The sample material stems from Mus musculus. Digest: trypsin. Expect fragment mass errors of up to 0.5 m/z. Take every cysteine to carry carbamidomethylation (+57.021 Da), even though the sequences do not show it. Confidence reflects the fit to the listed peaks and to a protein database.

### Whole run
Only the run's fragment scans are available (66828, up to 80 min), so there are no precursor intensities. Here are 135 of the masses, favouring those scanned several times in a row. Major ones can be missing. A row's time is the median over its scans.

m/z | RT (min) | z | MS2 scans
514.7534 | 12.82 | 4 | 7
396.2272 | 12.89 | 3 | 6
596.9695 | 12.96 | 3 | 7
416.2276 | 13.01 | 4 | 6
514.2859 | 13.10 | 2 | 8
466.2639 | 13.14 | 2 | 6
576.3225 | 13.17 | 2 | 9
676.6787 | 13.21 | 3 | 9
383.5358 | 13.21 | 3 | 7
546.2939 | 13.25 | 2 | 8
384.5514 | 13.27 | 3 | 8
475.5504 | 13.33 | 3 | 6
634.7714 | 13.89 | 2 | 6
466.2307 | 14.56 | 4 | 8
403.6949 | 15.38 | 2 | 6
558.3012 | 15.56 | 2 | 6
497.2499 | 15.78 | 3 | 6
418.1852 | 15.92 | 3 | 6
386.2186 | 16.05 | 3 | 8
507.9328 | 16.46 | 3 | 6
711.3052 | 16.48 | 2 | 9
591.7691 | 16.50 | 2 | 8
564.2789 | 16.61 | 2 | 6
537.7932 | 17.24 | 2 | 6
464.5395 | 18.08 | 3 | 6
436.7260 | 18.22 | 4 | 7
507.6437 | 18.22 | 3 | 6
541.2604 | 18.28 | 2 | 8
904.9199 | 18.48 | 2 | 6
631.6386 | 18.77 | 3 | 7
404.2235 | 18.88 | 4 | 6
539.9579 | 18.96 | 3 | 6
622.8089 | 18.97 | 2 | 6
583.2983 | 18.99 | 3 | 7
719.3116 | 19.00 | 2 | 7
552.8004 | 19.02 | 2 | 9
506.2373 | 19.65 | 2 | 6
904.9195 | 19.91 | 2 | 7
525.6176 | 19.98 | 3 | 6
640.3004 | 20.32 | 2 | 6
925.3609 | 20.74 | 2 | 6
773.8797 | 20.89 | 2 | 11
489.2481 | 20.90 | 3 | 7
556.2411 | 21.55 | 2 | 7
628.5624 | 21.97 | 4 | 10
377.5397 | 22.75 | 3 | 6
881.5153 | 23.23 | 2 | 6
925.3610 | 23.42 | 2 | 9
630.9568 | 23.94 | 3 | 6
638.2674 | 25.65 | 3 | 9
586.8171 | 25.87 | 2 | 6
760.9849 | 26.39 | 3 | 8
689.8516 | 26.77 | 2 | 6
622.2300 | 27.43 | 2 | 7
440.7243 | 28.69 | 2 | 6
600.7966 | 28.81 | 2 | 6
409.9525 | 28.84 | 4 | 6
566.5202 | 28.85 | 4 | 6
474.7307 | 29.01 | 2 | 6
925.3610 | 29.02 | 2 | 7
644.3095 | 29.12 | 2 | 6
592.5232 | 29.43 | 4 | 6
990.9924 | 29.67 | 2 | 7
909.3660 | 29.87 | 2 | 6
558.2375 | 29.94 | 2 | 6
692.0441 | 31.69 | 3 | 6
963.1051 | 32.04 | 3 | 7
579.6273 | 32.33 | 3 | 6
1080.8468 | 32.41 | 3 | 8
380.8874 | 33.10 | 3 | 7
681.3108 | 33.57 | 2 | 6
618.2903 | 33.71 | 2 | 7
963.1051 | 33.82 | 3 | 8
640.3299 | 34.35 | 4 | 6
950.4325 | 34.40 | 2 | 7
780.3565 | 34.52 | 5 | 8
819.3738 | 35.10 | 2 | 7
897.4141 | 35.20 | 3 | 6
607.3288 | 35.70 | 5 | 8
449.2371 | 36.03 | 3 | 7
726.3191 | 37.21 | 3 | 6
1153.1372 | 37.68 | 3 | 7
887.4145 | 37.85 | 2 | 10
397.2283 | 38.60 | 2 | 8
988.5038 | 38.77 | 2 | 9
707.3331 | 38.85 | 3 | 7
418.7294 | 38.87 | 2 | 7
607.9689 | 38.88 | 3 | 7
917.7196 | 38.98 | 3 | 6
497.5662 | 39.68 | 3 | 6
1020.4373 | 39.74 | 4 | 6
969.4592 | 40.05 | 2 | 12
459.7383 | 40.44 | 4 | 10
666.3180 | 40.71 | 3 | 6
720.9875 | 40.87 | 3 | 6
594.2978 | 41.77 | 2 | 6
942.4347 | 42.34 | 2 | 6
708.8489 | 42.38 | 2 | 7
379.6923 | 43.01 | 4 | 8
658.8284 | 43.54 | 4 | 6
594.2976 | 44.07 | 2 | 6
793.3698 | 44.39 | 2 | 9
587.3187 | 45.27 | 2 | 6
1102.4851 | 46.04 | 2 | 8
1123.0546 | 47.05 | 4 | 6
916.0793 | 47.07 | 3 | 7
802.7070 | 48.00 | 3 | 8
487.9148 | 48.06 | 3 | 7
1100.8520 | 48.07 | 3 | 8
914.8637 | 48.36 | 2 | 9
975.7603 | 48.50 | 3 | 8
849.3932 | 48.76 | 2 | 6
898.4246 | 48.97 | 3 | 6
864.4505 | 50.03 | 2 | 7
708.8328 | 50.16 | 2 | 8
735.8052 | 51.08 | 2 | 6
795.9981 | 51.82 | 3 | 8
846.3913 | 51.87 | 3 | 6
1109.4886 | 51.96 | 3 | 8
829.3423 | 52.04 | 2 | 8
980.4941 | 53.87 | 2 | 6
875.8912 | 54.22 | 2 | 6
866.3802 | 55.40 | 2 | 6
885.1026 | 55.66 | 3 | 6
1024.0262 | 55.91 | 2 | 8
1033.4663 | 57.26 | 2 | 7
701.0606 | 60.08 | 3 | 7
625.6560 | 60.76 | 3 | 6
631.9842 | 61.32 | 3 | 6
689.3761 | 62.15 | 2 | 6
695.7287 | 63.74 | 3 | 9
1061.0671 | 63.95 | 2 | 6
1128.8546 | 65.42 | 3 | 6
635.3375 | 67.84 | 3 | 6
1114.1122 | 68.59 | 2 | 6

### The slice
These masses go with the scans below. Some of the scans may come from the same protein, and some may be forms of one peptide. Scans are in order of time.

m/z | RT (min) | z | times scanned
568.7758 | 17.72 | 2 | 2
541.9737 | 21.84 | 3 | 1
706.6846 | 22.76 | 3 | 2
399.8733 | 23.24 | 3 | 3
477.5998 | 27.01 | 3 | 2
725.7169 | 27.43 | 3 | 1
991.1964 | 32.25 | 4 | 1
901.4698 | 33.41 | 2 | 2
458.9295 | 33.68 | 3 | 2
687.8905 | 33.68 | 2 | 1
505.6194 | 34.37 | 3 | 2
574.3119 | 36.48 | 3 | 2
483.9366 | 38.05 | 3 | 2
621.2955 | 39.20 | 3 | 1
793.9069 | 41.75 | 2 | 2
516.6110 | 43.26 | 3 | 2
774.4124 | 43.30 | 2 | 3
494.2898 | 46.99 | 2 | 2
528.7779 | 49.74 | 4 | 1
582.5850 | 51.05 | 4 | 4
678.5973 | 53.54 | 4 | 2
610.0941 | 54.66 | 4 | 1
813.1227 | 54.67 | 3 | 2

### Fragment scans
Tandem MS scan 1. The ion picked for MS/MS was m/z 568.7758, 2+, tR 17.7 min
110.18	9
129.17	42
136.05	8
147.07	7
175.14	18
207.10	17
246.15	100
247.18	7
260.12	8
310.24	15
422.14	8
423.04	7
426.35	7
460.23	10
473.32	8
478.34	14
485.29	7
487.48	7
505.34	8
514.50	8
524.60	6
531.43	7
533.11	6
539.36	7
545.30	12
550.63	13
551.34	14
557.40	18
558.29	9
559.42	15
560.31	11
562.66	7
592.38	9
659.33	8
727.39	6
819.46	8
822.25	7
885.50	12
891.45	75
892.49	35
Interpreted peaks:
175.14 → y1
207.10 → a2
246.15 → y2
460.23 → b4-H2O
478.34 → b4
545.30 → y5
592.38 → b5
659.33 → y6
885.50 → y8-NH3
891.45 → b8
892.49 → b8 13C
Potential peptides:
#1 SFSRNPSDAR - strong, 90%
Source protein: Splicing factor 1 (Sf1, F6SRV1)

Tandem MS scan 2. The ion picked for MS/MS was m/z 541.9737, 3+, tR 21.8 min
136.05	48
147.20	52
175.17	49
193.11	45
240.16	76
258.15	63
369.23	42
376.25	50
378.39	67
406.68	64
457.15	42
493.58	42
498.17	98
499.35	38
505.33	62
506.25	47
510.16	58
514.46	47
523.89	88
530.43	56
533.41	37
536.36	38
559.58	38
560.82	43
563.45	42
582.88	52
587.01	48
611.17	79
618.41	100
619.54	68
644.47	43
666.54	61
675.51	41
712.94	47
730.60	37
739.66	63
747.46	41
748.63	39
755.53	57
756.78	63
Interpreted peaks:
147.20 → y1
376.25 → y3
378.39 → y6++
505.33 → y4
536.36 → prec-H2O+++
563.45 → y9++
618.41 → y5
675.51 → b11++
739.66 → b12++
755.53 → y6
Potential peptides:
#1 KQEILEKHIETQK - very strong, 99%
Source protein: RNA-binding protein 26 (Rbm26, Q6NZN0)

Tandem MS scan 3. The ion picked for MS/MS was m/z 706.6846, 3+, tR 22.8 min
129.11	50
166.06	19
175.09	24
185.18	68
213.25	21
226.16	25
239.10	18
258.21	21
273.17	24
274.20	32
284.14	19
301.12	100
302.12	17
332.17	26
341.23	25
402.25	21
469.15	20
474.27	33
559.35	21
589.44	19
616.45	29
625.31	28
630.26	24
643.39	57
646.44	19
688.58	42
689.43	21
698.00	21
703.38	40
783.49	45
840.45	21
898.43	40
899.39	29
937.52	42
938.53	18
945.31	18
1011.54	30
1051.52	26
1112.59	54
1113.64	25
Interpreted peaks:
129.11 → y1-H2O
185.18 → a2
213.25 → b2
258.21 → y2-H2O
341.23 → b3
559.35 → y5
646.44 → y6
688.58 → y13++
703.38 → y7
840.45 → y8 or b8
937.52 → y9
938.53 → y9 13C
1051.52 → y10
Potential peptides:
#1 VIQACGNPKVNPHGSGPEEK - strong, 90%
Source protein: Glypican-1 (Gpc1, Q9QZF2)

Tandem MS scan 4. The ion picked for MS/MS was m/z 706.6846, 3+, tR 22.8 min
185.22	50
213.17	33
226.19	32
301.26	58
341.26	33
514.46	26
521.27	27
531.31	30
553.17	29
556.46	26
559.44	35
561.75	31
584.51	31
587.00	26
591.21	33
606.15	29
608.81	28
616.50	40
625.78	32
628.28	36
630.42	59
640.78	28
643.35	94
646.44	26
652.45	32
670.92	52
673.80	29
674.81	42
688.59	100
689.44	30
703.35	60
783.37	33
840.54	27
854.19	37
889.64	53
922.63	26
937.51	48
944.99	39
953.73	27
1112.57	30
The same precursor as scan 3 and at about the same time. Shared peaks include that scan's b2, b3, y5, y6, y7, y9 and y13++.
Interpreted peaks:
185.22 → a2
213.17 → b2
341.26 → b3
559.44 → y5
591.21 → b11++
646.44 → y6
673.80 → y19+++
688.59 → y13++
703.35 → y7
840.54 → y8 or b8
854.19 → y16++
889.64 → y17++
937.51 → y9
953.73 → y18++
Potential peptides:
#1 VIQACGNPKVNPHGSGPEEK - strong, 90%
Source protein: Glypican-1 (Gpc1, Q9QZF2)

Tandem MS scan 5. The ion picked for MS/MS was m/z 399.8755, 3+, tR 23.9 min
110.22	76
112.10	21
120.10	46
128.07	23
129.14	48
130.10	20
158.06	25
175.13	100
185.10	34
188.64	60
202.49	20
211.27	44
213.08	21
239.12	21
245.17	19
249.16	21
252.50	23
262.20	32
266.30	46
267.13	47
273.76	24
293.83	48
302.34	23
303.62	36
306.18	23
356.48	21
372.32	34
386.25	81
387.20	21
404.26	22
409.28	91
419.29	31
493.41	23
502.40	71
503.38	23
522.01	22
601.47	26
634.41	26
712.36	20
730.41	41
Interpreted peaks:
110.22 → imm. H
112.10 → b1
158.06 → y1-NH3
175.13 → y1
185.10 → y3++
249.16 → y5++
Potential peptides:
#1 [-17.0265]-QGAGLHGPAGPPR - weak, 55%
#2 HRDLEERSR - very weak, 5%
The fragments do not clearly separate these candidates.
Source protein: Uncharacterized protein (Gm9804, Q8BV68), if the peptide is right

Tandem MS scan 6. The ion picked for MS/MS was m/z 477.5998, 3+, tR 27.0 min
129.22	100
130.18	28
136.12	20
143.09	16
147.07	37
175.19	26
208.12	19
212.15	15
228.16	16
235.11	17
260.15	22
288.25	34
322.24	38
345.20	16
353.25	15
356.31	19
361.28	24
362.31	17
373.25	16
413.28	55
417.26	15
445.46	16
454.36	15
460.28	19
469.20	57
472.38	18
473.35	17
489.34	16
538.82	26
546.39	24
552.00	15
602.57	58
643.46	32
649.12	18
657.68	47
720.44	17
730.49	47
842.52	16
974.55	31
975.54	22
Interpreted peaks:
129.22 → y1-H2O
147.07 → y1
228.16 → b2
260.15 → y2
361.28 → y3
489.34 → y4
552.00 → y9++
602.57 → y10++ or y5
842.52 → y7-NH3
974.55 → y8
975.54 → y8 13C
Potential peptides:
#1 VQTKDQEIQTLK - very strong, 99%
Source protein: Isoform 2 of Homer protein homolog 3 (Homer3, Q99JP6-2)

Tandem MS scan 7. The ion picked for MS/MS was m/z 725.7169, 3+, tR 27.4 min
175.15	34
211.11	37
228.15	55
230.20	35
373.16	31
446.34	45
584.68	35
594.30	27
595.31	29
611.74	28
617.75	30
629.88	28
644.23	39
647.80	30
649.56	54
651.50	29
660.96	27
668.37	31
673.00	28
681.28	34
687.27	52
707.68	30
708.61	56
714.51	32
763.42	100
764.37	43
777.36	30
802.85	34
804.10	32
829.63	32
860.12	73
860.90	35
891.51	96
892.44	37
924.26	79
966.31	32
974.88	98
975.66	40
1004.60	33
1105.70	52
Relative to scan 6, this peptide measures about 744.35 Da heavier. Recurring here: scan 6's b2. Shifted by that mass, divided by the ion's charge: that scan's y1 to 891.51 (y8 here), y2 to 1004.60 (y9 here), y3 to 1105.70 (y10 here), y9++ to 924.26 (y16++ here).
Interpreted peaks:
175.15 → y1
228.15 → b2
446.34 → y8++
617.75 → y11++
649.56 → y6
763.42 → y7
764.37 → y7 13C
802.85 → y14++
860.12 → y15++
891.51 → y8
892.44 → y8 13C
924.26 → y16++
974.88 → y17++
1004.60 → y9
1105.70 → y10
Potential peptides:
#1 VQTKDQEIQTLKNQSTGTR - very strong, 99%
Source protein: Isoform 2 of Homer protein homolog 3 (Homer3, Q99JP6-2)

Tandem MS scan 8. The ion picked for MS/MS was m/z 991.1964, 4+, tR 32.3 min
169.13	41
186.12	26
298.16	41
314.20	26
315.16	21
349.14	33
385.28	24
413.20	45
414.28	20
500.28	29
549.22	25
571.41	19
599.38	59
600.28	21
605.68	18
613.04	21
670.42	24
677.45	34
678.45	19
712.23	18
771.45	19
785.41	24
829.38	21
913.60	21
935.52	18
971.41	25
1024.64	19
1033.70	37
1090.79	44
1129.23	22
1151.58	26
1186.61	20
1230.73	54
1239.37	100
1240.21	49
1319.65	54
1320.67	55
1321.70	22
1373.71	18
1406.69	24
Interpreted peaks: -
Potential peptides: unassigned

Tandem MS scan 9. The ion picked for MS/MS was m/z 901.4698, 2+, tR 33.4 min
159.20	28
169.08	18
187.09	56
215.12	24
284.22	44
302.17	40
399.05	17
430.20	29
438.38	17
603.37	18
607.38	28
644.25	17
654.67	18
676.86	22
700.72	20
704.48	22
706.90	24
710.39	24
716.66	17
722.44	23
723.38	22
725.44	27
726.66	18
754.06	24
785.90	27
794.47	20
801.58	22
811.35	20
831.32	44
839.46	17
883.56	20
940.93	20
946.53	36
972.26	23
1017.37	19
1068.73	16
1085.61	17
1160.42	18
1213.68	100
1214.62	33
Interpreted peaks:
187.09 → a2
215.12 → b2
284.22 → b3-H2O
302.17 → b3
603.37 → y5
607.38 → y11++
794.47 → y15++
831.32 → y7
946.53 → y8
1085.61 → b11
1213.68 → y11
1214.62 → y11 13C
Potential peptides:
#1 TLSVSTPAVDNNEAQKK - strong, 90%
Source protein: RNA-binding protein 26 (Rbm26, Q6NZN0)

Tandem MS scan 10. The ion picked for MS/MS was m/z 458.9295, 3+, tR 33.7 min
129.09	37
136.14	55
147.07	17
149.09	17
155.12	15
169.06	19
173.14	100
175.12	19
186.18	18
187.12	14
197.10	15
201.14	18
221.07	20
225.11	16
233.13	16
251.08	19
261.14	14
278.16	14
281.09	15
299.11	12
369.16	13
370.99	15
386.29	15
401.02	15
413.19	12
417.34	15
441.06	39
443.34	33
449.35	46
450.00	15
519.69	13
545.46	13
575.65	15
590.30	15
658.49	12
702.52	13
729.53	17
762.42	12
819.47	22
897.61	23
Interpreted peaks:
129.09 → y1-H2O
136.14 → imm. Y
147.07 → y1
173.14 → a2
201.14 → b2
401.02 → y8++
417.34 → y4
449.35 → y9++
545.46 → y5
658.49 → y6
729.53 → y7
897.61 → y9
Potential peptides:
#1 TVYNPAALKAAQK - very strong, 99%
Source protein: RNA-binding protein 26 (Rbm26, Q6NZN0)

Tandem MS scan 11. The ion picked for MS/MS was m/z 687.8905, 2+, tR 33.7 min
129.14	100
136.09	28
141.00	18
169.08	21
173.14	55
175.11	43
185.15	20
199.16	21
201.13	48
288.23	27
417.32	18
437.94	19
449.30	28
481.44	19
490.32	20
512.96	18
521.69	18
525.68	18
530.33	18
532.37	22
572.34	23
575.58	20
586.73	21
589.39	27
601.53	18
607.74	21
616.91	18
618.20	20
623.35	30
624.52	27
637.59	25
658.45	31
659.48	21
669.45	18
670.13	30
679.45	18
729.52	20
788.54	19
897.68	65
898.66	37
Same neutral mass as scan 10, in a different charge state and at about the same time. Recurring here: scan 10's b2, y4, y6, y7, y9 and y9++.
Interpreted peaks:
129.14 → y1-H2O
136.09 → imm. Y
173.14 → a2
201.13 → b2
417.32 → y4
449.30 → y9++
575.58 → b5
637.59 → y12++
658.45 → y6
729.52 → y7
897.68 → y9
898.66 → y9 13C
Potential peptides:
#1 TVYNPAALKAAQK - very strong, 99%
Source protein: RNA-binding protein 26 (Rbm26, Q6NZN0)

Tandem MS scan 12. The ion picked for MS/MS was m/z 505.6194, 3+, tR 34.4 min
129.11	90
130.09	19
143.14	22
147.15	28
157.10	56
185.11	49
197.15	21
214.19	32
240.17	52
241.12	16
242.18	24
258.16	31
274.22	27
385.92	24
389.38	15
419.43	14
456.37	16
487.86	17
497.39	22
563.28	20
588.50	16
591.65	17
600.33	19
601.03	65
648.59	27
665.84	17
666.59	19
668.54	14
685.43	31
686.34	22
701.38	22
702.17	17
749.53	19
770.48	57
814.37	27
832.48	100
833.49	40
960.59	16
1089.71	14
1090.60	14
Interpreted peaks:
129.11 → y1-H2O
147.15 → y1
157.10 → a2
185.11 → b2
274.22 → y5++
389.38 → y3
600.33 → y11-H2O++
648.59 → y6
665.84 → y12++
701.38 → y13++
832.48 → y8
833.49 → y8 13C
960.59 → y9
1089.71 → y10
Potential peptides:
#1 LALQEKPSTGTLEK - very strong, 99%
Source protein: Glypican-1 (Gpc1, Q9QZF2)

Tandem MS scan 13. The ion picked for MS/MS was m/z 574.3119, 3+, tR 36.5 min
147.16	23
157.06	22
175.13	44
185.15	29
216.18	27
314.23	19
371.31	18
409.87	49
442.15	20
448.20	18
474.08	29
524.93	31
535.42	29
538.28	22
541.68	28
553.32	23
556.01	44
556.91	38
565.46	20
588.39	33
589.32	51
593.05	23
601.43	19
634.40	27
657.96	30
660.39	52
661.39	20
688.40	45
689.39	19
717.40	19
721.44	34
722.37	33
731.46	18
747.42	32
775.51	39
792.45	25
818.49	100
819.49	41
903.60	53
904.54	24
Interpreted peaks:
147.16 → y1
409.87 → y8++
448.20 → y4
474.08 → y9++
535.42 → y5
589.32 → b5
634.40 → y6
688.40 → b6
689.39 → b6 13C
721.44 → y7
775.51 → b7
818.49 → y8
819.49 → y8 13C
903.60 → b8
904.54 → b8 13C
Potential peptides:
#1 DRLGFVSKPSVSATEK - very strong, 99%
Source protein: RNA-binding protein 26 (Rbm26, Q6NZN0)

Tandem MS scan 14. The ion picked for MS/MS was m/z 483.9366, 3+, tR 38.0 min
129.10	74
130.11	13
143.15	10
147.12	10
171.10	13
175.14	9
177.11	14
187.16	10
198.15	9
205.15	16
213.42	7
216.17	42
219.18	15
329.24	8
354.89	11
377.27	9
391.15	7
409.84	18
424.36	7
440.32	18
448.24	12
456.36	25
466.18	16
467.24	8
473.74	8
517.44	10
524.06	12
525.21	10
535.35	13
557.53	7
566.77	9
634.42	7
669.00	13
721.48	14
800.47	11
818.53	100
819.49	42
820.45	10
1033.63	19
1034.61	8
Against scan 13, the neutral mass is about 271.13 Da lighter. The peaks in common include scan 13's y1, y4, y5, y6, y7, y8, y8++ and y9++.
Interpreted peaks:
129.10 → y1-H2O
143.15 → a2
147.12 → y1
171.10 → b2
377.27 → y3
409.84 → y8++
448.24 → y4
473.74 → y9++
517.44 → y10++
535.35 → y5
566.77 → y11++
634.42 → y6
669.00 → y13++
721.48 → y7
800.47 → y8-H2O
818.53 → y8
819.49 → y8 13C
1033.63 → y10
1034.61 → y10 13C
Potential peptides:
#1 LGFVSKPSVSATEK - very strong, 99%
Source protein: RNA-binding protein 26 (Rbm26, Q6NZN0)

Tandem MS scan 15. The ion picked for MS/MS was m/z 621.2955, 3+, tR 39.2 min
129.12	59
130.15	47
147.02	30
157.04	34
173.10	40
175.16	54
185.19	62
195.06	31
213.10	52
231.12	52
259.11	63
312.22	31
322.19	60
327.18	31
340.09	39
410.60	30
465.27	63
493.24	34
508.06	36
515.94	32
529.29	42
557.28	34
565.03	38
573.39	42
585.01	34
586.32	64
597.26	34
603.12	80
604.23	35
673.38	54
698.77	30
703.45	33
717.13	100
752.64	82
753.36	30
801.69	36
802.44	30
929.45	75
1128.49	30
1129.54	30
Interpreted peaks: -
Potential peptides: not identified

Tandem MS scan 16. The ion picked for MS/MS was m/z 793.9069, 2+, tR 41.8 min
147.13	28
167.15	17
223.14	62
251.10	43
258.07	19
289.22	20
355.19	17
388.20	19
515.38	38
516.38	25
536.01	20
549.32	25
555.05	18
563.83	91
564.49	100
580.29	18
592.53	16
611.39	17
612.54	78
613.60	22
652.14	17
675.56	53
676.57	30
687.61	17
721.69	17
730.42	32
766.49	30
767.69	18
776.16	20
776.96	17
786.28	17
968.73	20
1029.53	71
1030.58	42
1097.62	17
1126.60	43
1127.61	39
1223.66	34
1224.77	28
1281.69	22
Interpreted peaks:
147.13 → y1
223.14 → a2
251.10 → b2
515.38 → y10++
555.05 → y11-H2O++
563.83 → y11++
612.54 → y12++
675.56 → y7
676.57 → y7 13C
766.49 → b7-H2O
767.69 → b7-H2O 13C
1029.53 → y10
1030.58 → y10 13C
1126.60 → y11
1223.66 → y12
1224.77 → y12 13C
Potential peptides:
#1 SYLPPPEQPSSGSLK - strong, 90%
Source protein: RNA-binding protein 26 (Rbm26, Q6NZN0)

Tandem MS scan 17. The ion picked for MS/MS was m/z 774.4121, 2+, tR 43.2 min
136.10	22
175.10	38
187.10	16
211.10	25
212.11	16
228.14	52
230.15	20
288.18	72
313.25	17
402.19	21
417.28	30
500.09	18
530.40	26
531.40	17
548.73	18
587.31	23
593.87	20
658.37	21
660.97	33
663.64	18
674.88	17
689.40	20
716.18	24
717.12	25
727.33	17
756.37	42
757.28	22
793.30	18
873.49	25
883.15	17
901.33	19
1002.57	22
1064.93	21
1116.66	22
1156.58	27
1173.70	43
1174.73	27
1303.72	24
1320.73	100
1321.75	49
Interpreted peaks:
175.10 → y1
211.10 → b2-NH3
228.14 → b2
288.18 → y2
417.28 → y3
530.40 → y4
587.31 → y10++
658.37 → y5
660.97 → y11++
873.49 → y7
1002.57 → y8
1116.66 → y9
1156.58 → y10-NH3
1173.70 → y10
1174.73 → y10 13C
1303.72 → y11-NH3
1320.73 → y11
1321.75 → y11 13C
Potential peptides:
#1 VQFGNENTKLELR - very strong, 99%
Source protein: RNA-binding protein 26 (Rbm26, Q6NZN0)

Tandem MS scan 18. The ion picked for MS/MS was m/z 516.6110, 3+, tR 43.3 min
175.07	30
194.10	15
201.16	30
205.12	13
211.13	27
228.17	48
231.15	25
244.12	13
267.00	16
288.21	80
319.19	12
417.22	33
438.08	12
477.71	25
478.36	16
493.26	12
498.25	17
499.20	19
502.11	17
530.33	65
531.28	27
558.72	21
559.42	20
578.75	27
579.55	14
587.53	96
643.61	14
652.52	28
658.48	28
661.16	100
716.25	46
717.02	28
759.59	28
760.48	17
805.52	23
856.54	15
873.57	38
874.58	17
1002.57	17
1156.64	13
The same neutral mass as scan 17, in a different charge state and at about the same time. Recurring here: scan 17's y2, y3, y4, y5, y7, y8, y10++ and y11++.
Interpreted peaks:
175.07 → y1
211.13 → b2-NH3
228.17 → b2
288.21 → y2
417.22 → y3
493.26 → y8-NH3++ or y8-H2O++
502.11 → y8++
530.33 → y4
531.28 → y4 13C
558.72 → y9++
587.53 → y10++
658.48 → y5
661.16 → y11++
759.59 → y6
760.48 → y6 13C
856.54 → y7-NH3
873.57 → y7
874.58 → y7 13C
1002.57 → y8
1156.64 → y10-NH3
Potential peptides:
#1 VQFGNENTKLELR - very strong, 99%
Source protein: RNA-binding protein 26 (Rbm26, Q6NZN0)

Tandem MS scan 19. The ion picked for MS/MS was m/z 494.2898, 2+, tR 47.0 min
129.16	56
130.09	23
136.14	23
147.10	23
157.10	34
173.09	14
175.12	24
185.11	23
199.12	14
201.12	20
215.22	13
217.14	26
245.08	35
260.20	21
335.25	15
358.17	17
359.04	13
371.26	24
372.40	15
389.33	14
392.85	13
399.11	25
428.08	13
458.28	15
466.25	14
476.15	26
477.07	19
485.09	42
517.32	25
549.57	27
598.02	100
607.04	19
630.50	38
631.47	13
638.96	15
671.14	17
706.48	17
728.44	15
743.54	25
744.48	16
Interpreted peaks:
129.16 → y1-H2O
147.10 → y1
217.14 → a2
245.08 → b2
260.20 → y2
358.17 → b3
371.26 → y3-H2O
389.33 → y3
485.09 → prec-H2O++
517.32 → y4
630.50 → y5
631.47 → y5 13C
728.44 → b6
743.54 → y6
Potential peptides:
#1 EDILKELK - very strong, 98%
Source protein: Myeloid differentiation primary response protein MyD88 (Myd88, P22366)

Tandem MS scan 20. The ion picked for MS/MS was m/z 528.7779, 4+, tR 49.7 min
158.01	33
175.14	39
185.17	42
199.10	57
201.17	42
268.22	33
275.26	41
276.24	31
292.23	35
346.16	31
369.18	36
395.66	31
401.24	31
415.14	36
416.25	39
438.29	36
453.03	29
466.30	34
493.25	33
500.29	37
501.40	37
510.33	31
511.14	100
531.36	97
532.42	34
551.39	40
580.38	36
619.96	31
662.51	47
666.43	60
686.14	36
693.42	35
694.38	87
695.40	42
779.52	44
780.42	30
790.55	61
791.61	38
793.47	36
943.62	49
Interpreted peaks:
275.26 → y2
438.29 → y3
551.39 → y4
666.43 → y5
779.52 → y6
Potential peptides:
#1 TQM[+15.9949]QKELLDTELDLYKK - strong, 90%
Source protein: RNA-binding protein 26 (Rbm26, Q6NZN0)

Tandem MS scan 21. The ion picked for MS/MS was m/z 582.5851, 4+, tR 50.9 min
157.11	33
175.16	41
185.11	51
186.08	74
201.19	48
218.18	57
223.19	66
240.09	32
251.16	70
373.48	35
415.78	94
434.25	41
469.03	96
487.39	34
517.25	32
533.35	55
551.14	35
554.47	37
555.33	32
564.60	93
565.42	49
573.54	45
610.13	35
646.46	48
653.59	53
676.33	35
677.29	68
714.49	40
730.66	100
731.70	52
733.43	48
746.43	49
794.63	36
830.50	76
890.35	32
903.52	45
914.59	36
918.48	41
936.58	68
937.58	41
Interpreted peaks:
186.08 → b2
218.18 → y2
434.25 → y4
533.35 → y5
646.46 → y6
730.66 → y14++
794.63 → y15++
903.52 → y8
Potential peptides:
#1 GKLALQEKPSTGTLEKLVSEAK - very strong, 99%
Source protein: Glypican-1 (Gpc1, Q9QZF2)

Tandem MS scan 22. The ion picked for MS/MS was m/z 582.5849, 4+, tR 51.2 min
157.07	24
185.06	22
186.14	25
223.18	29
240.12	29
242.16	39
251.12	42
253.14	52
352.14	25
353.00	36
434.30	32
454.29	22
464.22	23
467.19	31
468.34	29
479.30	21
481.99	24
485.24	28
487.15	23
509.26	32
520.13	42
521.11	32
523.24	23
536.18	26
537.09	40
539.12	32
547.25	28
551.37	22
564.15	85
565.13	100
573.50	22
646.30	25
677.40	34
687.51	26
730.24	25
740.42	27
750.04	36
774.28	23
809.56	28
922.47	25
Same precursor as scan 21 and at about the same time. The peaks in common include that scan's b2, y4, y6 and y14++.
Interpreted peaks:
186.14 → b2
242.16 → b5++
352.14 → b4-H2O
434.30 → y4
646.30 → y6
677.40 → y19+++
730.24 → y14++
740.42 → b7
774.28 → y7
Potential peptides:
#1 GKLALQEKPSTGTLEKLVSEAK - strong, 90%
Source protein: Glypican-1 (Gpc1, Q9QZF2)

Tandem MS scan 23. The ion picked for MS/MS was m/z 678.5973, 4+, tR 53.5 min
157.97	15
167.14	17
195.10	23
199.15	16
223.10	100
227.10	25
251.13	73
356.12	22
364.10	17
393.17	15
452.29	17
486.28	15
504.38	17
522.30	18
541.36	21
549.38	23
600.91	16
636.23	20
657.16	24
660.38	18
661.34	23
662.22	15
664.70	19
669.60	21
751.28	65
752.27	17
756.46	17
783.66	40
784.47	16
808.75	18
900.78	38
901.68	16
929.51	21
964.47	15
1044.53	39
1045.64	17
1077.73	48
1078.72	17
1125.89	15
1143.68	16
Interpreted peaks:
223.10 → a2
251.13 → b2
364.10 → b3
541.36 → y4
600.91 → y16+++
664.70 → b13++
751.28 → y20+++
783.66 → y21+++
808.75 → y14++
900.78 → y16++
929.51 → y7
964.47 → y17++
1044.53 → y8
1045.64 → y8 13C
1077.73 → y19++
1143.68 → y9
Potential peptides:
#1 SYLPPPEQPSSGSLKVDFLQHQEK - very strong, 99%
Source protein: RNA-binding protein 26 (Rbm26, Q6NZN0)

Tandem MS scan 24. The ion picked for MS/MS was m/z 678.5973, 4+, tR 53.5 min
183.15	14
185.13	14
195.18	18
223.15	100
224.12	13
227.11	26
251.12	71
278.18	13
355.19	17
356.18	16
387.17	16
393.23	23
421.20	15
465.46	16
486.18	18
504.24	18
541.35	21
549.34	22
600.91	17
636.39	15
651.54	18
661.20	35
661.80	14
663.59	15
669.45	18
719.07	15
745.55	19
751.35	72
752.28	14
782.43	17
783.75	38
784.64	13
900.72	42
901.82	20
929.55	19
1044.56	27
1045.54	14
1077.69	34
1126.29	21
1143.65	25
Same precursor as scan 23 and at about the same time. The peaks in common include scan 23's y7, y8, y9, y16++, y16+++, y19++, y20+++ and y21+++.
Interpreted peaks:
223.15 → a2
251.12 → b2
387.17 → y3-NH3
465.46 → y7++
541.35 → y4
600.91 → y16+++
636.39 → y10++
669.45 → y5
719.07 → y19+++
751.35 → y20+++
782.43 → y6
783.75 → y21+++
900.72 → y16++
929.55 → y7
1044.56 → y8
1045.54 → y8 13C
1077.69 → y19++
1126.29 → y20++
1143.65 → y9
Potential peptides:
#1 SYLPPPEQPSSGSLKVDFLQHQEK - very strong, 99%
Source protein: RNA-binding protein 26 (Rbm26, Q6NZN0)

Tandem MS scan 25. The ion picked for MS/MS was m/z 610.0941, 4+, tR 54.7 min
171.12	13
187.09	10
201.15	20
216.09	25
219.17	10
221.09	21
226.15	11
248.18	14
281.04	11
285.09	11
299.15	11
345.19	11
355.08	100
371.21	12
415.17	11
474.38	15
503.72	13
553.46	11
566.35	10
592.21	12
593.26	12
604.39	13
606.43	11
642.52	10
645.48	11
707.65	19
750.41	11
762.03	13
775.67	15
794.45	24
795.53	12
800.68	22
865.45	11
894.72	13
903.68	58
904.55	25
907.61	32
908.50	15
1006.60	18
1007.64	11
Interpreted peaks:
171.12 → b2
248.18 → y2
604.39 → a6
606.43 → y6
645.48 → y19+++
707.65 → b14-H2O++ or y21+++
762.03 → y15++
775.67 → y23+++
794.45 → y8
795.53 → y8 13C
903.68 → y18++
907.61 → y9
908.50 → y9 13C
1006.60 → y10
1007.64 → y10 13C
Potential peptides:
#1 LGFVSKPSVSATEKVLSTSTGLTK - strong, 90%
Source protein: RNA-binding protein 26 (Rbm26, Q6NZN0)

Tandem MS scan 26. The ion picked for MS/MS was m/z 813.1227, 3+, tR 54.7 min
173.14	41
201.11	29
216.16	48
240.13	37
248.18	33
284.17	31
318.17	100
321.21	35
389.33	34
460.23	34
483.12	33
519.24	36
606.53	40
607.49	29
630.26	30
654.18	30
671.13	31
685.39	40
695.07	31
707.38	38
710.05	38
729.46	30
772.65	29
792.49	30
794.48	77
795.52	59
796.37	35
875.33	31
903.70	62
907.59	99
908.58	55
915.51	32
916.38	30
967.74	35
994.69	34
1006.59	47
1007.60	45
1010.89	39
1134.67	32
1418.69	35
The same neutral mass as scan 25, at another charge and at about the same time. The peaks in common include scan 25's y2, y6, y8, y9, y10 and y18++.
Interpreted peaks:
201.11 → y4-H2O++ or y4-NH3++
248.18 → y2
318.17 → b3
519.24 → y5
606.53 → y6
707.38 → y7
729.46 → b7
794.48 → y8
903.70 → y18++
907.59 → y9
908.58 → y9 13C
915.51 → b9
967.74 → y19++
1006.59 → y10
1010.89 → b20++ or y20++
1134.67 → y11
Potential peptides:
#1 LGFVSKPSVSATEKVLSTSTGLTK - very strong, 99%
Source protein: RNA-binding protein 26 (Rbm26, Q6NZN0)

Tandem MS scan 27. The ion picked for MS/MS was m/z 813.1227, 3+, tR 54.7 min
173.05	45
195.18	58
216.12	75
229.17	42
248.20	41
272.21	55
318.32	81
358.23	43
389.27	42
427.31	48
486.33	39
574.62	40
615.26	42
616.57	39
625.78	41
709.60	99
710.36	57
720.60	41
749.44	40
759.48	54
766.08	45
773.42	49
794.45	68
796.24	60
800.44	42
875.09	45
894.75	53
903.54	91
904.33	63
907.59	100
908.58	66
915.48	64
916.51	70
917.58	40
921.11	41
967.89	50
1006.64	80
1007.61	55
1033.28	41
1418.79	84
Same precursor as scan 26 and at about the same time. Shared peaks include scan 26's b3, b9, y2, y8, y9, y10, y18++ and y19++.
Interpreted peaks:
248.20 → y2
318.32 → b3
486.33 → b5-H2O
766.08 → b15++
794.45 → y8
903.54 → y18++
907.59 → y9
908.58 → y9 13C
915.48 → b9
916.51 → b18++
967.89 → y19++
1006.64 → y10
1007.61 → y10 13C
Potential peptides:
#1 LGFVSKPSVSATEKVLSTSTGLTK - strong, 90%
Source protein: RNA-binding protein 26 (Rbm26, Q6NZN0)

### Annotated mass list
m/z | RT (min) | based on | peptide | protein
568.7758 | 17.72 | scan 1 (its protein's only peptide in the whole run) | SFSRNPSDAR | Sf1 (rests on one peptide)
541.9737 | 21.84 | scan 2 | KQEILEKHIETQK | Rbm26
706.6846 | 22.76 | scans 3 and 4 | VIQACGNPKVNPHGSGPEEK | Gpc1
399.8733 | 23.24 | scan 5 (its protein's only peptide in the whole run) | [-17.0265]-QGAGLHGPAGPPR (uncertain) | Uncharacterized protein (Q8BV68), if the peptide is right (rests on one peptide)
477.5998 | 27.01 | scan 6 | VQTKDQEIQTLK | Homer3
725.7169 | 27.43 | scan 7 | VQTKDQEIQTLKNQSTGTR | Homer3
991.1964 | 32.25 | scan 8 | no label | -
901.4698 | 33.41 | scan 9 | TLSVSTPAVDNNEAQKK | Rbm26
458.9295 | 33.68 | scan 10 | TVYNPAALKAAQK | Rbm26
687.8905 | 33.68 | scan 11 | TVYNPAALKAAQK | Rbm26
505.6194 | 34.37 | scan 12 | LALQEKPSTGTLEK | Gpc1
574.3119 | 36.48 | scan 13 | DRLGFVSKPSVSATEK | Rbm26
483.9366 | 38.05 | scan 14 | LGFVSKPSVSATEK | Rbm26
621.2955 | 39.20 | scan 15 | no label | -
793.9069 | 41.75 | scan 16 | SYLPPPEQPSSGSLK | Rbm26
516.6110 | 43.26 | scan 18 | VQFGNENTKLELR | Rbm26
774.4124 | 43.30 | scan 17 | VQFGNENTKLELR | Rbm26
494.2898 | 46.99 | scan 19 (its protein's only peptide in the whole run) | EDILKELK | Myd88 (rests on one peptide)
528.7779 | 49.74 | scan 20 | TQM[+15.9949]QKELLDTELDLYKK | Rbm26
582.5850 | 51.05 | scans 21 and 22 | GKLALQEKPSTGTLEKLVSEAK | Gpc1
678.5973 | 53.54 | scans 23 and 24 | SYLPPPEQPSSGSLKVDFLQHQEK | Rbm26
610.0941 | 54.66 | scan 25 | LGFVSKPSVSATEKVLSTSTGLTK | Rbm26
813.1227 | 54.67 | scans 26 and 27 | LGFVSKPSVSATEKVLSTSTGLTK | Rbm26

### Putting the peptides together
- Scans 2, 9, 10, 11, 13, 14, 16, 17, 18, 20, 23, 24, 25, 26 and 27: 10 peptides of RNA-binding protein 26 (Rbm26, Q6NZN0). These scans cover residues 80-103, 530-542, 676-731, 746-758 and 813-829 of its 1012 residues.
- Scans 3, 4, 12, 21 and 22: 3 peptides of Glypican-1 (Gpc1, Q9QZF2). These scans cover residues 338-357 and 361-382 of its 557 residues.
- Scans 6 and 7: 2 peptides of Isoform 2 of Homer protein homolog 3 (Homer3, Q99JP6-2). These scans cover residues 262-280 of its 359 residues.